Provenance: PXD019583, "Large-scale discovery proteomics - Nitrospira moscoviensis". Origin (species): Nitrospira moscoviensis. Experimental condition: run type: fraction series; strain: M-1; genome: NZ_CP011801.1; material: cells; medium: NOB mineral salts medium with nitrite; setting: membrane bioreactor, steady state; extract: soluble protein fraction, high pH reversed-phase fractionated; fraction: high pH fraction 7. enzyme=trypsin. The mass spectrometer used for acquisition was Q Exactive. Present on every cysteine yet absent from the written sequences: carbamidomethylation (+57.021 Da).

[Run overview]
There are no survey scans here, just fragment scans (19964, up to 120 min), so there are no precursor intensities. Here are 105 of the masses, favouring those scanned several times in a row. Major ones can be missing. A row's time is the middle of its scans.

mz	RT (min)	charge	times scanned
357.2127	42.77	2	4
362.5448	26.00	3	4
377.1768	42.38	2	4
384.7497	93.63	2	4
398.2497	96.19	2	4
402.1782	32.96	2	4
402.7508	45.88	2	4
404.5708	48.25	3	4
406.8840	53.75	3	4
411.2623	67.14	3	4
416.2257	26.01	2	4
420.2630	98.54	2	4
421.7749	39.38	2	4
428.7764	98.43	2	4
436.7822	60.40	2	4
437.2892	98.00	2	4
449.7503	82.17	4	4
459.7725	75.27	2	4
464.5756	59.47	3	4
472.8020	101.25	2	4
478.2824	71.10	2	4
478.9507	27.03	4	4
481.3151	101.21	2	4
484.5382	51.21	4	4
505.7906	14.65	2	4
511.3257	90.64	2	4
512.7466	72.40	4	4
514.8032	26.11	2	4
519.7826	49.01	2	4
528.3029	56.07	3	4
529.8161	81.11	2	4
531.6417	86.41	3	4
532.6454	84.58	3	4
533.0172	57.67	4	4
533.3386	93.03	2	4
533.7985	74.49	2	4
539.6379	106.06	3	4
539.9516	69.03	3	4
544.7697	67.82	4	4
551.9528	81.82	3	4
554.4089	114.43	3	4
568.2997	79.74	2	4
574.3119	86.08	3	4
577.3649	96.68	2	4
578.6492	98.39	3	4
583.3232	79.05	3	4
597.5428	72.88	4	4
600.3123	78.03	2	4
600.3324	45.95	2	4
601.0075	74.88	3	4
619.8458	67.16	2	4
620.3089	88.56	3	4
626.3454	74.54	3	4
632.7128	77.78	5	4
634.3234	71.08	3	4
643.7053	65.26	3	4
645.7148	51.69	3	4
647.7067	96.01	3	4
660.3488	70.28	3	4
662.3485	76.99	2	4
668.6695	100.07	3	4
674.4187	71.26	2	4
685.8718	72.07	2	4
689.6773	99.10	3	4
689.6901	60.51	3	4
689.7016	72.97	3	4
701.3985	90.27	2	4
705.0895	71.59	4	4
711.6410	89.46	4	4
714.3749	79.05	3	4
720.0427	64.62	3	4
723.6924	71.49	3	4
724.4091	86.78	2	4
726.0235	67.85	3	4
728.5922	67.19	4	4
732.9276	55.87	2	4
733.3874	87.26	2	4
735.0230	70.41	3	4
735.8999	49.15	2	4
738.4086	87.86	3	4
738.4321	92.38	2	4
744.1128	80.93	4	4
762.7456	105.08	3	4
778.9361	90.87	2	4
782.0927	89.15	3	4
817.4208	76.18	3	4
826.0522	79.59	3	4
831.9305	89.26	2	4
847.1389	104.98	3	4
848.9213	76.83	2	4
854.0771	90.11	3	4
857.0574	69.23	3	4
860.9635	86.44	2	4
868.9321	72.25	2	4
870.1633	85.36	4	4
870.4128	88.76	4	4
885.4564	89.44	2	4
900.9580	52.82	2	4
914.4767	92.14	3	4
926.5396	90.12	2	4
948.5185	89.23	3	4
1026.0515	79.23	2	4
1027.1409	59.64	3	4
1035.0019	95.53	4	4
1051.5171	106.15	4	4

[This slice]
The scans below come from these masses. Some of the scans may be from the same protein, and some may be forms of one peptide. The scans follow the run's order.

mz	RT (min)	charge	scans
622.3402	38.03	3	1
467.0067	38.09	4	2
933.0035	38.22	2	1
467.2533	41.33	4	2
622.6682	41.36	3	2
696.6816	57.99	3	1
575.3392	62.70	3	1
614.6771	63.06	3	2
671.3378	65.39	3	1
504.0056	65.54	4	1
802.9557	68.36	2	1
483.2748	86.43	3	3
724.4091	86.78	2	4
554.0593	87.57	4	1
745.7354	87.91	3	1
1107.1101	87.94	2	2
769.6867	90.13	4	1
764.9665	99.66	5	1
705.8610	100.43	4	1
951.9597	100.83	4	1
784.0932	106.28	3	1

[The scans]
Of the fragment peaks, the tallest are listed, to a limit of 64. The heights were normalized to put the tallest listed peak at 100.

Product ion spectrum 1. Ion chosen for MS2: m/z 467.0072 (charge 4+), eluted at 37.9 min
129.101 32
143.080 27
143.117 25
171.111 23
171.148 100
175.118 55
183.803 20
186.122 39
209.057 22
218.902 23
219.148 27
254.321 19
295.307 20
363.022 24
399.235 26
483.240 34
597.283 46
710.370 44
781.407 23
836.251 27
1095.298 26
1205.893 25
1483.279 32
Ion assignments:
| m/z | ion |
|---|---|
| 175.12 | y1 +R |
| 483.24 | y4 +GNH |
| 597.28 | y5 +N |
| 710.37 | y6 +L |
| 781.41 | y7 +A |
| 171.15 | a2 |
| 143.08 | int. AA |
| 143.12 | int. VA-CO |
| 171.11 | int. VA |
| 186.12 | int. GK |
| 399.24 | int. VGKN |
Best match: VVGKNPTFVAAALNGNHR 90%
Protein: Cyanate hydratase (cynS, A0A0K2GAS4)

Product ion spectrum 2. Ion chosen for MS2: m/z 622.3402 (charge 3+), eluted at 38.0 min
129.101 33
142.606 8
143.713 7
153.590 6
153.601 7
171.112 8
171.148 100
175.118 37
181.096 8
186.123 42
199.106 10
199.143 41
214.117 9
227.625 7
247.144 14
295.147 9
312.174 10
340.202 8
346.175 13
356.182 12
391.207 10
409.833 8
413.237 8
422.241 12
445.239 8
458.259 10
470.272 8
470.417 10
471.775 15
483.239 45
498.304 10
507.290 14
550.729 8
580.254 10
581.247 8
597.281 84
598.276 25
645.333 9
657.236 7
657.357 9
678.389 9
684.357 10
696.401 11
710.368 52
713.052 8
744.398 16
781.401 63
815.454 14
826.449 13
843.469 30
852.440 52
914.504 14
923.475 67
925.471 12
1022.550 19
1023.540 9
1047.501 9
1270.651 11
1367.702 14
Same neutral mass as scan 1, in a different charge state and at about the same time. Recurring here: scan 1's y1, y4, y5, y6 and y7.
Ion assignments:
| m/z | ion |
|---|---|
| 175.12 | y1 +R |
| 312.17 | y2 +H |
| 483.24 | y4 +GN |
| 597.28 | y5 +N |
| 710.37 | y6 +L |
| 781.40 | y7 +A |
| 391.21 | y7++ |
| 852.44 | y8 +A |
| 923.48 | y9 +A |
| 1022.55 | y10 +V |
| 1270.65 | y12 +TF |
| 1367.70 | y13 +P |
| 684.36 | y13++ |
| 199.14 | b2 +VV |
| 498.30 | b5 +GKN |
| 696.40 | b7 +PT |
| 843.47 | b8 +F |
| 422.24 | b8++ |
| 471.78 | b9++ +V |
| 507.29 | b10++ +A |
| 295.15 | y2-NH3 |
| 580.25 | y5-NH3 |
| 678.39 | b7-H2O |
| 826.45 | b8-NH3 |
| 413.24 | b8-H2O++ |
| 171.15 | a2 |
| 171.11 | int. VA |
| 181.10 | int. PT-H2O |
| 186.12 | int. GK |
| 199.11 | int. PT |
| 214.12 | int. AAA |
| 247.14 | int. FV |
| 346.18 | int. PTF |
| 445.24 | int. PTFV |
Best match: VVGKNPTFVAAALNGNHR 99%
Protein: Cyanate hydratase (cynS, A0A0K2GAS4)

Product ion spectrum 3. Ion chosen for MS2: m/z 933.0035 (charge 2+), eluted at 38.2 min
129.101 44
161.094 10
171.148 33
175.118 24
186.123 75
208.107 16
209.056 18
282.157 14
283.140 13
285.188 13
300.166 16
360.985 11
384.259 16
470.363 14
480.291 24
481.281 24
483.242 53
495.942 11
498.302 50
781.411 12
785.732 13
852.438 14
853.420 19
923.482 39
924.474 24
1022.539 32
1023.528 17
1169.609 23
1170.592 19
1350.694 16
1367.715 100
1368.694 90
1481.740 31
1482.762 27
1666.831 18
Same neutral mass as scan 2, in a different charge state and at about the same time. Shared peaks include scan 2's b5, y1, y4, y7, y8, y9, y10 and y13.
Ion assignments:
| m/z | ion |
|---|---|
| 175.12 | y1 +R |
| 483.24 | y4 +GNH |
| 781.41 | y7 +ALN |
| 852.44 | y8 +A |
| 923.48 | y9 +A |
| 1022.54 | y10 +V |
| 1169.61 | y11 +F |
| 1367.72 | y13 +PT |
| 1481.74 | y14 +N |
| 384.26 | b4 |
| 498.30 | b5 +N |
| 1350.69 | y13-NH3 |
| 480.29 | b5-H2O |
| 481.28 | b5-NH3 |
| 171.15 | a2 |
| 186.12 | int. GK |
| 300.17 | int. GKN |
Best match: VVGKNPTFVAAALNGNHR 99%
Protein: Cyanate hydratase (cynS, A0A0K2GAS4)

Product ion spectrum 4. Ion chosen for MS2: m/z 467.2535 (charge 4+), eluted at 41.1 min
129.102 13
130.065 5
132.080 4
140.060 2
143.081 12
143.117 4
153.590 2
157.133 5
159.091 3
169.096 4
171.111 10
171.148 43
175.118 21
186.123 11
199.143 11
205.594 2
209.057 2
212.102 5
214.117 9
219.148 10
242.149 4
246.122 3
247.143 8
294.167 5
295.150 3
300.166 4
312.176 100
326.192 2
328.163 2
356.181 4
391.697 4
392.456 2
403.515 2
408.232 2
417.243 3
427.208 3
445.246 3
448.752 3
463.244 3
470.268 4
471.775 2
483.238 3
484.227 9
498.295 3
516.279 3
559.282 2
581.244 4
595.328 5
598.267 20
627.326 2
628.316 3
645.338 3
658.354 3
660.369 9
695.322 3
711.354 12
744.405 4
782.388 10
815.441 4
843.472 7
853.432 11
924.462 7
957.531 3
Against scan 1, the neutral mass is about 0.99 Da heavier. The peaks in common include scan 1's y1. Moved by the same mass: that scan's y4 to 484.23, y5 to 598.27, y6 to 711.35, y7 to 782.39.
Ion assignments:
| m/z | ion |
|---|---|
| 175.12 | y1 +R |
| 312.18 | y2 +H |
| 427.21 | y3 +N(+0.98) |
| 484.23 | y4 +G |
| 598.27 | y5 +N |
| 711.35 | y6 +L |
| 356.18 | y6++ |
| 782.39 | y7 +A |
| 391.70 | y7++ |
| 853.43 | y8 +A |
| 924.46 | y9 +A |
| 199.14 | b2 +VV |
| 498.30 | b5 +GKN |
| 843.47 | b8 +PTF |
| 471.78 | b9++ +V |
| 294.17 | y2-H2O |
| 295.15 | y2-NH3 |
| 205.59 | y3-NH3++ |
| 581.24 | y5-NH3 |
| 627.33 | y12-H2O++ |
| 171.15 | a2 |
| 143.08 | int. AA |
| 143.12 | int. VA-CO |
| 171.11 | int. VA |
| 186.12 | int. GK |
| 212.10 | int. NP |
| 214.12 | int. AAA |
| 219.15 | int. FV-CO |
| 242.15 | int. VAA |
| 247.14 | int. FV |
| 300.17 | int. GKN |
| 445.25 | int. PTFV |
| 516.28 | int. PTFVA |
Best match: VVGKNPTFVAAALNGN(+0.98)HR 95%
Protein: Cyanate hydratase (cynS, A0A0K2GAS4)

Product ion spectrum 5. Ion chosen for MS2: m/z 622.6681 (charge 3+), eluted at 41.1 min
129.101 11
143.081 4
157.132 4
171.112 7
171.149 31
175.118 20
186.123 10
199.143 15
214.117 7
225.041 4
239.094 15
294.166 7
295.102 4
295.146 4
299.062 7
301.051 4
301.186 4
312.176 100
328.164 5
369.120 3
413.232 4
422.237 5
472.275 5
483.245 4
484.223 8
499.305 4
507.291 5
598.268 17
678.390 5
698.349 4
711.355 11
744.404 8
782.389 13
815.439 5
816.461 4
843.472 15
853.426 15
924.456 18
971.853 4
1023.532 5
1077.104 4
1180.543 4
Same neutral mass as scan 4, at another charge and at about the same time. The peaks in common include scan 4's y1, y2, y4, y5, y6, y7, y8 and y9.
Ion assignments:
| m/z | ion |
|---|---|
| 175.12 | y1 +R |
| 312.18 | y2 +H |
| 484.22 | y4 +GN(+0.98) |
| 598.27 | y5 +N |
| 711.36 | y6 +L |
| 782.39 | y7 +A |
| 853.43 | y8 +A |
| 924.46 | y9 +A |
| 1023.53 | y10 +V |
| 199.14 | b2 +VV |
| 843.47 | b8 |
| 422.24 | b8++ |
| 507.29 | b10++ +VA |
| 294.17 | y2-H2O |
| 295.15 | y2-NH3 |
| 678.39 | b7-H2O |
| 413.23 | b8-H2O++ |
| 171.15 | a2 |
| 143.08 | int. AA |
| 171.11 | int. VA |
| 186.12 | int. GK |
| 214.12 | int. AAA |
Best match: VVGKNPTFVAAALNGN(+0.98)HR 95%
Protein: Cyanate hydratase (cynS, A0A0K2GAS4)

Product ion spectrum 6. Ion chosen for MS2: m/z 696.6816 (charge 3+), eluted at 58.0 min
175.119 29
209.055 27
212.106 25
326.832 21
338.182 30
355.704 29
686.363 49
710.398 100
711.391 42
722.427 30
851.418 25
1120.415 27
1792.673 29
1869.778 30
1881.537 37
Ion assignments:
| m/z | ion |
|---|---|
| 175.12 | y1 +R |
| 338.18 | y2 +Y |
| 710.40 | y5 +PFK |
| 355.70 | y5++ |
| 686.36 | b6 |
Best match: FPVRADYPNTTDPFKYR picked at isotope +1 90%
Protein: Cyanate hydratase (cynS, A0A0K2GAS4)

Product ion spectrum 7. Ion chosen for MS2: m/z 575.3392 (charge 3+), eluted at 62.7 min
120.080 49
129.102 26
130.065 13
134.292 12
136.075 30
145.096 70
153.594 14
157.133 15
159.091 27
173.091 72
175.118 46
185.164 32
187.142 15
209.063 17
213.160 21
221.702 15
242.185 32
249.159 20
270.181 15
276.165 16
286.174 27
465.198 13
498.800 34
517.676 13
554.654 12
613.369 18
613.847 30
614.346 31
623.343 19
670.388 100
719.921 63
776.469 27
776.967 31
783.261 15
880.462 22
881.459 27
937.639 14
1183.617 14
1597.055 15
Ion assignments:
| m/z | ion |
|---|---|
| 175.12 | y1 +R |
| 613.37 | y5 |
| 498.80 | y8++ +NIR |
| 613.85 | y10++ +TE |
| 670.39 | y11++ +I |
| 719.92 | y12++ +V |
| 776.47 | y13++ +L |
| 173.09 | b2 +TA |
| 286.17 | b3 +L |
| 145.10 | a2 |
| 185.16 | int. LV-CO |
| 213.16 | int. LV |
| 614.35 | y10++ isotope |
| 776.97 | y13++ isotope |
Best match: TALVITENIRPVLER 99%
Protein: Methylaspartate mutase (NITMOv2_3302, A0A0K2GFF6)

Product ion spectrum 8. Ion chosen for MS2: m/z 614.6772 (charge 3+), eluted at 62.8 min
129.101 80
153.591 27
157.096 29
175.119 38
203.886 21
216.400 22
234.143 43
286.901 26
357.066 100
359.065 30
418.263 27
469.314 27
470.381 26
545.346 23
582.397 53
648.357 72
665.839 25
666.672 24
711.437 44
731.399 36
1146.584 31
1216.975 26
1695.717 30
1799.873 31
Ion assignments:
| m/z | ion |
|---|---|
| 234.14 | y2 +SK |
| 418.26 | y4 +AL |
| 648.36 | y6 +TE |
| 469.31 | b5 |
| 582.40 | b6 +L |
| 711.44 | b7 +E |
| 129.10 | y1-H2O |
| 731.40 | y7-H2O |
Best match: KVGALLELDGPTTEALSK 90%
Protein: Cyanate hydratase (cynS, A0A0K2GAS4)

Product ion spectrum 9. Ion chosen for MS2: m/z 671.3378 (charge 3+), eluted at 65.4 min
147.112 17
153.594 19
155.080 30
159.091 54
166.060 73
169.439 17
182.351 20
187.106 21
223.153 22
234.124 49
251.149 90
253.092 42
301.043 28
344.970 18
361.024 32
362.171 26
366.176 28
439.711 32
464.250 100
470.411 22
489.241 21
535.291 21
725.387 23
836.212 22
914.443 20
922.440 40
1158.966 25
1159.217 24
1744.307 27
Ion assignments:
| m/z | ion |
|---|---|
| 147.11 | y1 +K |
| 464.25 | y4 +PGY |
| 535.29 | y5 +A |
| 922.44 | y8 +MQQ |
| 251.15 | b2 +IH |
| 366.18 | b3 +D |
| 725.39 | b6 +VFL |
| 223.15 | a2 |
| 362.17 | int. DVF |
Best match: IHDVFLEHVMQQAPGYK 90%
Protein: Methylaspartate mutase (NITMOv2_3302, A0A0K2GFF6)

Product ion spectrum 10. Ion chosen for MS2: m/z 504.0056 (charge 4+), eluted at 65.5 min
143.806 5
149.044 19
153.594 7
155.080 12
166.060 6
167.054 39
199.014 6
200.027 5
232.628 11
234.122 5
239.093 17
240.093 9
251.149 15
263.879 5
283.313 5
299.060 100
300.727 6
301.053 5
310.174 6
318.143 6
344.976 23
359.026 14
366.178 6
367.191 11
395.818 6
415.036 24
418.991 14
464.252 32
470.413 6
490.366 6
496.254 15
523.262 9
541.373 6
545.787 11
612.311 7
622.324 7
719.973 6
Ion assignments:
| m/z | ion |
|---|---|
| 310.17 | y2 +YK |
| 367.19 | y3 +G |
| 464.25 | y4 +P |
| 232.63 | y4++ |
| 251.15 | b2 +IH |
| 366.18 | b3 +D |
| 612.31 | b5 +VF |
| 496.25 | b8++ +LEH |
| 545.79 | b9++ +V |
| 318.14 | int. PGY |
Best match: IHDVFLEHVMQQAPGYK picked at isotope +1 99%
Protein: Methylaspartate mutase (NITMOv2_3302, A0A0K2GFF6)

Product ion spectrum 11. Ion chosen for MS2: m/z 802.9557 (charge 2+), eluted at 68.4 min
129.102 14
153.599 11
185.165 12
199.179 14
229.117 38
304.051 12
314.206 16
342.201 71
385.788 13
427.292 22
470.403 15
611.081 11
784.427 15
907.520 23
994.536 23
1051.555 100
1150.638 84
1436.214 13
Ion assignments:
| m/z | ion |
|---|---|
| 907.52 | y9 |
| 994.54 | y10 +S |
| 1051.56 | y11 +G |
| 1150.64 | y12 +V |
| 229.12 | b2 +LD |
| 342.20 | b3 +L |
| 314.21 | a3 |
Best match: LDLIVGSGGILSHAPR 90%
Protein: Methylaspartate mutase (NITMOv2_3302, A0A0K2GFF6)

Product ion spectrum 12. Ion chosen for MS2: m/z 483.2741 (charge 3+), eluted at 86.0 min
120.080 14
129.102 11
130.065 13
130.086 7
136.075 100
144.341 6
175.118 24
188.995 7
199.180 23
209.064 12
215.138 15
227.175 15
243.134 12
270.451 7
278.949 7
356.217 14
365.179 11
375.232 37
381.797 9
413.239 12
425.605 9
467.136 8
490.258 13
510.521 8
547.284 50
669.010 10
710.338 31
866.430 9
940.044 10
Ion assignments:
| m/z | ion |
|---|---|
| 175.12 | y1 +R |
| 375.23 | y3 +SL |
| 490.26 | y4 +D |
| 547.28 | y5 +G |
| 710.34 | y6 +Y |
| 866.43 | y8 +GV |
| 227.18 | b2 +LL |
| 356.22 | b3 +E |
| 199.18 | a2 |
| 215.14 | int. LE-CO |
| 243.13 | int. LE |
| 413.24 | int. EIIG |
| 136.08 | imm(Y) |
Best match: LLEIIGVYGDSLR 99%
Protein: Cyanate hydratase (cynS, A0A0K2GAS4)

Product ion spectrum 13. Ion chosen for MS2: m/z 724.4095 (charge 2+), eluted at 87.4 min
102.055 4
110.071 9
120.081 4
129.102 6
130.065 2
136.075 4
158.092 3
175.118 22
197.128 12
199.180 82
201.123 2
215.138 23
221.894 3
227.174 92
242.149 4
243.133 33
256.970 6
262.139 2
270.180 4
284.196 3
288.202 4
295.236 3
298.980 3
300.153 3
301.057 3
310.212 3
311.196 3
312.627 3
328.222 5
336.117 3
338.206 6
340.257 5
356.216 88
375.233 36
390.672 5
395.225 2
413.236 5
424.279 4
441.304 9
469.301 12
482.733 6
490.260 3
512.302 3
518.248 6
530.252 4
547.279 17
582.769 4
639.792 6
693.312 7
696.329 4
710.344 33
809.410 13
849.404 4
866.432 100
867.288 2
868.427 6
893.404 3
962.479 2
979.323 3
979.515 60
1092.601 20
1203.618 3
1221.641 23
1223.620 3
The same neutral mass as scan 12, at another charge. Shared peaks include scan 12's b2, b3, y1, y3, y4, y5, y6 and y8.
Ion assignments:
| m/z | ion |
|---|---|
| 175.12 | y1 +R |
| 288.20 | y2 +L |
| 375.23 | y3 +S |
| 490.26 | y4 +D |
| 547.28 | y5 +G |
| 710.34 | y6 +Y |
| 809.41 | y7 +V |
| 866.43 | y8 +G |
| 979.52 | y9 +I |
| 1092.60 | y10 +I |
| 1221.64 | y11 +E |
| 227.17 | b2 +LL |
| 356.22 | b3 +E |
| 469.30 | b4 +I |
| 158.09 | y1-NH3 |
| 530.25 | y5-NH3 |
| 693.31 | y6-NH3 |
| 849.40 | y8-NH3 |
| 338.21 | b3-H2O |
| 199.18 | a2 |
| 328.22 | a3 |
| 441.30 | a4 |
| 201.12 | int. SL |
| 215.14 | int. LE-CO |
| 243.13 | int. LE |
| 270.18 | int. IGV |
| 284.20 | int. IIG |
| 336.12 | int. YGD |
| 413.24 | int. EIIG |
| 102.06 | imm(E) |
| 136.08 | imm(Y) |
Best match: LLEIIGVYGDSLR 99%
Protein: Cyanate hydratase (cynS, A0A0K2GAS4)

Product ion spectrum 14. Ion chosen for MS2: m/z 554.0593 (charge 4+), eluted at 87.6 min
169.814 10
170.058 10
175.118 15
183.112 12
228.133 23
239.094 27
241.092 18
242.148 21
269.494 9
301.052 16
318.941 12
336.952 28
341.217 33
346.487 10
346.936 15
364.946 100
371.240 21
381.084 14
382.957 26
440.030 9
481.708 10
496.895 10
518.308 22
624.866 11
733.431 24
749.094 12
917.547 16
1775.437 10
Ion assignments:
| m/z | ion |
|---|---|
| 175.12 | y1 +R |
| 371.24 | y3 +PV |
| 518.31 | y4 +F |
| 733.43 | y6 +SK |
| 917.55 | y8 +AL |
| 228.13 | b3 +VGA |
| 341.22 | b4 +L |
| 242.15 | int. GAL |
Best match: VGALLELDGPTTEALSKFPVR 90%
Protein: Cyanate hydratase (cynS, A0A0K2GAS4)

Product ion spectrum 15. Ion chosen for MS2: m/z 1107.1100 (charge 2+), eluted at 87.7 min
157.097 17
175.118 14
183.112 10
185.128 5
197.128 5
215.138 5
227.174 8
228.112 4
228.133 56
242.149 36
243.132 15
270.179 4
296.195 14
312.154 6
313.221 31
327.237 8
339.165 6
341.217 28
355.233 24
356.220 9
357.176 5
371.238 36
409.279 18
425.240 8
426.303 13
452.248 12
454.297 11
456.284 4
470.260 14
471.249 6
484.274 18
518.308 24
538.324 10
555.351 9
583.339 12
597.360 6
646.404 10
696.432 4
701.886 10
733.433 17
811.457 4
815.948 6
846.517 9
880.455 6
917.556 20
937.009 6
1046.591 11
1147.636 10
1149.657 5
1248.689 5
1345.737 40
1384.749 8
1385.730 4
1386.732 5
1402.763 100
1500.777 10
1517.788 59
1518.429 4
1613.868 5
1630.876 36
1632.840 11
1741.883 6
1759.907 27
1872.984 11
The same neutral mass as scan 14, at another charge and at about the same time. Shared peaks include scan 14's b3, b4, y1, y3, y4, y6 and y8.
Ion assignments:
| m/z | ion |
|---|---|
| 175.12 | y1 +R |
| 371.24 | y3 +PV |
| 518.31 | y4 +F |
| 646.40 | y5 +K |
| 733.43 | y6 +S |
| 846.52 | y7 +L |
| 917.56 | y8 +A |
| 1046.59 | y9 +E |
| 1147.64 | y10 +T |
| 1248.69 | y11 +T |
| 1345.74 | y12 +P |
| 1402.76 | y13 +G |
| 701.89 | y13++ |
| 1517.79 | y14 +D |
| 1630.88 | y15 +L |
| 815.95 | y15++ |
| 1759.91 | y16 +E |
| 880.46 | y16++ |
| 1872.98 | y17 +L |
| 937.01 | y17++ |
| 157.10 | b2 +VG |
| 228.13 | b3 +A |
| 341.22 | b4 +L |
| 454.30 | b5 +L |
| 583.34 | b6 +E |
| 696.43 | b7 +L |
| 811.46 | b8 +D |
| 1384.75 | y13-H2O |
| 1385.73 | y13-NH3 |
| 1500.78 | y14-NH3 |
| 1613.87 | y15-NH3 |
| 1741.88 | y16-H2O |
| 313.22 | a4 |
| 426.30 | a5 |
| 555.35 | a6 |
| 185.13 | int. AL |
| 197.13 | int. PV |
| 215.14 | int. LE-CO |
| 227.17 | int. LL |
| 242.15 | int. GAL |
| 243.13 | int. LE |
| 355.23 | int. GALL |
| 357.18 | int. GPTT |
| 1386.73 | y13-NH3 isotope |
Best match: VGALLELDGPTTEALSKFPVR 99%
Protein: Cyanate hydratase (cynS, A0A0K2GAS4)

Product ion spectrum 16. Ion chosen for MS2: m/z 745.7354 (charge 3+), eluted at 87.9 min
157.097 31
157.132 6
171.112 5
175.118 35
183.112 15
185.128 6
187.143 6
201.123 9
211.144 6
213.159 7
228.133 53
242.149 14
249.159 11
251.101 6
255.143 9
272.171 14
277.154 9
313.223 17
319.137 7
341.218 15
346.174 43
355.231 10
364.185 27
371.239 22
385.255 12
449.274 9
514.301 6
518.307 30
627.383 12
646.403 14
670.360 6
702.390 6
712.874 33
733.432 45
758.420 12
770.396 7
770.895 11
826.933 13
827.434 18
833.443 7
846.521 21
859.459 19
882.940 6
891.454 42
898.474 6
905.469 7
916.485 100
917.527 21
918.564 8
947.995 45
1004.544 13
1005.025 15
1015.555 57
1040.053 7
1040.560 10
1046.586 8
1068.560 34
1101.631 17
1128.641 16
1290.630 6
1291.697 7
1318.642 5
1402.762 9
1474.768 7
Relative to scan 14, the neutral mass is about 21.98 Da heavier. The peaks in common include that scan's b3, b4, y1, y3, y4 and y6.
Ion assignments:
| m/z | ion |
|---|---|
| 175.12 | y1 +R |
| 371.24 | y3 +PV |
| 518.31 | y4 +F |
| 646.40 | y5 +K |
| 733.43 | y6 +S |
| 846.52 | y7 +L |
| 1046.59 | y9 +EA |
| 1402.76 | y13 |
| 770.40 | y14++ +D(+21.98) |
| 826.93 | y15++ +L |
| 891.45 | y16++ +E |
| 948.00 | y17++ +L |
| 1004.54 | y18++ +L |
| 1040.05 | y19++ +A |
| 1068.56 | y20++ +G |
| 157.10 | b2 +VG |
| 228.13 | b3 +A |
| 341.22 | b4 +L |
| 833.44 | b8 |
| 1318.64 | b13 |
| 859.46 | b17++ |
| 882.94 | y16-NH3++ |
| 313.22 | a4 |
| 157.13 | int. AL-CO |
| 183.11 | int. LS-H2O |
| 185.13 | int. AL |
| 201.12 | int. LS |
| 242.15 | int. GAL |
| 251.10 | int. LD(+21.98) |
| 355.23 | int. GALL |
| 770.90 | y14++ isotope |
| 827.43 | y15++ isotope |
| 1040.56 | y19++ isotope |
Best match: VGALLELDGPTTEALSKFPVR plus a sodium ion in place of a proton (+21.982 Da), site not determined 90%
Protein: Cyanate hydratase (cynS, A0A0K2GAS4)

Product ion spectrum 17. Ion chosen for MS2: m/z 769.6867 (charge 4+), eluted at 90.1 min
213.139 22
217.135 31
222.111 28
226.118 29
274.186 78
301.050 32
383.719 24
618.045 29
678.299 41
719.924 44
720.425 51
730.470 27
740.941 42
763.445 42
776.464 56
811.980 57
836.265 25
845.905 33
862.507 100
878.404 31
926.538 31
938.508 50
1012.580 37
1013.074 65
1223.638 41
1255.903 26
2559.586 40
Ion assignments:
| m/z | ion |
|---|---|
| 719.92 | y12++ |
| 776.46 | y13++ +L |
| 811.98 | y14++ +A |
| 862.51 | y15++ +T |
| 618.05 | y16+++ +K |
| 1012.58 | y18++ +GD |
| 938.51 | b9 |
| 1223.64 | b12 +LGD |
| 226.12 | int. PQ |
| 720.43 | y12++ isotope |
| 1013.07 | y18++ isotope |
Best match: DARPQIASVLGDKTALVITENIRPVLER picked at isotope +1 90%
Protein: Methylaspartate mutase (NITMOv2_3302, A0A0K2GFF6)

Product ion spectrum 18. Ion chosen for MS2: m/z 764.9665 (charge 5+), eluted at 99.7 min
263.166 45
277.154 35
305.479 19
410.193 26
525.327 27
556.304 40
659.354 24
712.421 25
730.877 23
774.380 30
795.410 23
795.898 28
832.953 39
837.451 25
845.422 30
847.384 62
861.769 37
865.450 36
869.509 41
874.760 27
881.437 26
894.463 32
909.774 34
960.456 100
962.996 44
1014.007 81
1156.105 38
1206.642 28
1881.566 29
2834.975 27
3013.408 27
Ion assignments:
| m/z | ion |
|---|---|
| 525.33 | y4 |
| 263.17 | y4++ |
| 730.88 | y13++ |
| 894.46 | y16++ +VVE |
| 963.00 | y17++ +H |
| 861.77 | y25+++ |
| 909.77 | y27+++ +SG |
| 847.38 | b7 |
| 960.46 | b8 +L |
| 556.30 | y10-H2O++ |
Best match: SM(+15.99)RPDMILMSGGTDGGAVTHVVEMAEYVAAAEPRPR picked at isotope +3 30%; else SMRPDM(+15.99)ILMSGGTDGGAVTHVVEMAEYVAAAEPRPR picked at isotope +3 30%
Protein: Methylaspartate mutase (NITMOv2_3302, A0A0K2GFF6), if the peptide is right

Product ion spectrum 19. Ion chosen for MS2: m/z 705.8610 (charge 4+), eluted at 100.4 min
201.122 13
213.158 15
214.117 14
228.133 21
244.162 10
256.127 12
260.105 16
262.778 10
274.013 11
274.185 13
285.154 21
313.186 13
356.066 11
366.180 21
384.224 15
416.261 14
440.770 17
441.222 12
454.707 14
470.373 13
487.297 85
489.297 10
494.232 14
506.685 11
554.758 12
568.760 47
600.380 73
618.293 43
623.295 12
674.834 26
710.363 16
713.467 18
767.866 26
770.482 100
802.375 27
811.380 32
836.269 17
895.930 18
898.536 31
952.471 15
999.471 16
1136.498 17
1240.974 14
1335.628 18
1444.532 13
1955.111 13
Ion assignments:
| m/z | ion |
|---|---|
| 416.26 | y3 +QIR |
| 487.30 | y4 +A |
| 600.38 | y5 +L |
| 713.47 | y6 +L |
| 770.48 | y7 +G |
| 898.54 | y8 +Q |
| 366.18 | b3 +DLH |
| 494.23 | b4 +Q |
| 1136.50 | b9 |
| 568.76 | b9++ |
| 618.29 | b10++ +V |
| 674.83 | b11++ +I |
| 710.36 | b12++ +A |
| 767.87 | b13++ +D |
| 811.38 | b14++ +S |
| 802.38 | b14-H2O++ |
| 201.12 | a2 |
| 213.16 | int. VI |
| 228.13 | int. IN |
| 256.13 | int. SPA |
| 260.11 | int. MQ |
| 313.19 | int. LAQ |
Best match: DLHQYDINHVIADSPAMQGLLAQIR picked at isotope +2 99%
Protein: Acetoacetate metabolism regulatory protein AtoC (atoC, A0A0K2GF92)

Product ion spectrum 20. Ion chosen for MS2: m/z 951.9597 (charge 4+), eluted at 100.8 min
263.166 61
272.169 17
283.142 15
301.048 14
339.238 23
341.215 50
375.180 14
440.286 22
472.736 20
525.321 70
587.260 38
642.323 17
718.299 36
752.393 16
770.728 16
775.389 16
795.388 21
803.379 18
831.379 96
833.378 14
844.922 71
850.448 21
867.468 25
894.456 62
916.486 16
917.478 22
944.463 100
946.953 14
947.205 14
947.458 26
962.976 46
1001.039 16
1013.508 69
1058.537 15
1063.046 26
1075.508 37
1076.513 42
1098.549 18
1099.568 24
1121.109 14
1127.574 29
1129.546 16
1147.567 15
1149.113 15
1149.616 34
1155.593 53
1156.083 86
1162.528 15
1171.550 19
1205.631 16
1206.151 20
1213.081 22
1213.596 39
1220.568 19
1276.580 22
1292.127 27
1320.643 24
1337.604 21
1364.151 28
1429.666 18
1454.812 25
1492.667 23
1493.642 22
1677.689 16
Ion assignments:
| m/z | ion |
|---|---|
| 272.17 | y2 +PR |
| 525.32 | y4 +PR |
| 263.17 | y4++ |
| 867.47 | y8 |
| 795.39 | y14++ |
| 844.92 | y15++ +V |
| 894.46 | y16++ +V |
| 962.98 | y17++ +H |
| 642.32 | y17+++ |
| 1013.51 | y18++ +T |
| 1063.05 | y19++ +V |
| 1098.55 | y20++ +A |
| 1155.59 | y22++ +GG |
| 770.73 | y22+++ |
| 1213.08 | y23++ +D |
| 1292.13 | y25++ +GT |
| 1320.64 | y26++ +G |
| 1364.15 | y27++ +S |
| 1429.67 | y28++ +M |
| 375.18 | b3 +SMR |
| 587.26 | b5 +PD |
| 718.30 | b6 +M |
| 831.38 | b7 +I |
| 944.46 | b8 +L |
| 472.74 | b8++ |
| 1075.51 | b9 +M |
| 1162.53 | b10 +S |
| 1276.58 | b12 +GG |
| 1492.67 | b14 +TD |
| 1171.55 | b23++ |
| 850.45 | y8-NH3 |
| 946.95 | parent-NH3++++ |
| 947.21 | parent-NH3++++ isotope |
| 947.46 | parent-NH3++++ 2nd isotope |
| 1076.51 | b9 isotope |
Best match: SMRPDMILMSGGTDGGAVTHVVEMAEYVAAAEPRPR picked at isotope +3 99%
Protein: Methylaspartate mutase (NITMOv2_3302, A0A0K2GFF6)

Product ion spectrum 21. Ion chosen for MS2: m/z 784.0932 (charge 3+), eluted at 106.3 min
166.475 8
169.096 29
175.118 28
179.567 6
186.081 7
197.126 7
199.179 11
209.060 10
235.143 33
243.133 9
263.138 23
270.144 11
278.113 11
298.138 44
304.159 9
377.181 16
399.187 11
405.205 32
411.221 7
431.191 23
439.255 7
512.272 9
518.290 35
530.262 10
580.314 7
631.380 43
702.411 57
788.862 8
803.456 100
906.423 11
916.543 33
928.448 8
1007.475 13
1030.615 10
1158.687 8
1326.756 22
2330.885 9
Ion assignments: no ion series assigned
Best match: unidentified

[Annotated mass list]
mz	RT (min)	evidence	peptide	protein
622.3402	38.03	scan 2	VVGKNPTFVAAALNGNHR	cynS
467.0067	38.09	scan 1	VVGKNPTFVAAALNGNHR	cynS
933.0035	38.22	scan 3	VVGKNPTFVAAALNGNHR	cynS
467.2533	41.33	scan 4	VVGKNPTFVAAALNGN(+0.98)HR	cynS
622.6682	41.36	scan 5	VVGKNPTFVAAALNGN(+0.98)HR	cynS
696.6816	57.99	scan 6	FPVRADYPNTTDPFKYR picked at isotope +1	cynS
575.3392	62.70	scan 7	TALVITENIRPVLER	Methylaspartate mutase (A0A0K2GFF6)
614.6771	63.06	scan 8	KVGALLELDGPTTEALSK	cynS
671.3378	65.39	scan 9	IHDVFLEHVMQQAPGYK	Methylaspartate mutase (A0A0K2GFF6)
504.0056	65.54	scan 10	IHDVFLEHVMQQAPGYK picked at isotope +1	Methylaspartate mutase (A0A0K2GFF6)
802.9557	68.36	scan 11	LDLIVGSGGILSHAPR	Methylaspartate mutase (A0A0K2GFF6)
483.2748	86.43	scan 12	LLEIIGVYGDSLR	cynS
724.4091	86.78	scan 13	LLEIIGVYGDSLR	cynS
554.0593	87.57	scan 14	VGALLELDGPTTEALSKFPVR	cynS
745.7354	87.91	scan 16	VGALLELDGPTTEALSKFPVR with a sodium ion in place of a proton (+21.982 Da); the site is not settled	cynS
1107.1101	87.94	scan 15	VGALLELDGPTTEALSKFPVR	cynS
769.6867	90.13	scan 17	DARPQIASVLGDKTALVITENIRPVLER picked at isotope +1	Methylaspartate mutase (A0A0K2GFF6)
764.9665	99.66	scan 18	SM(+15.99)RPDMILMSGGTDGGAVTHVVEMAEYVAAAEPRPR picked at isotope +3 (only a guess)	Methylaspartate mutase (A0A0K2GFF6), if the peptide is right
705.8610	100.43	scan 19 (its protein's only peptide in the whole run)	DLHQYDINHVIADSPAMQGLLAQIR picked at isotope +2	atoC (rests on one peptide)
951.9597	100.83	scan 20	SMRPDMILMSGGTDGGAVTHVVEMAEYVAAAEPRPR picked at isotope +3	Methylaspartate mutase (A0A0K2GFF6)
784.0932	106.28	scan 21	unknown	-

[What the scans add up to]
- Scans 1, 2, 3, 4, 5, 6, 8, 12, 13, 14, 15 and 16: 5 peptides of Cyanate hydratase (cynS, A0A0K2GAS4). These scans cover residues 27-44 and 52-99 of its 146 residues.
- Scans 7, 9, 10, 11, 17 and 20: 5 peptides of Methylaspartate mutase (NITMOv2_3302, A0A0K2GFF6). These scans cover residues 160-195, 211-238, 248-264 and 429-444 of its 615 residues. Scan 18 may belong here too.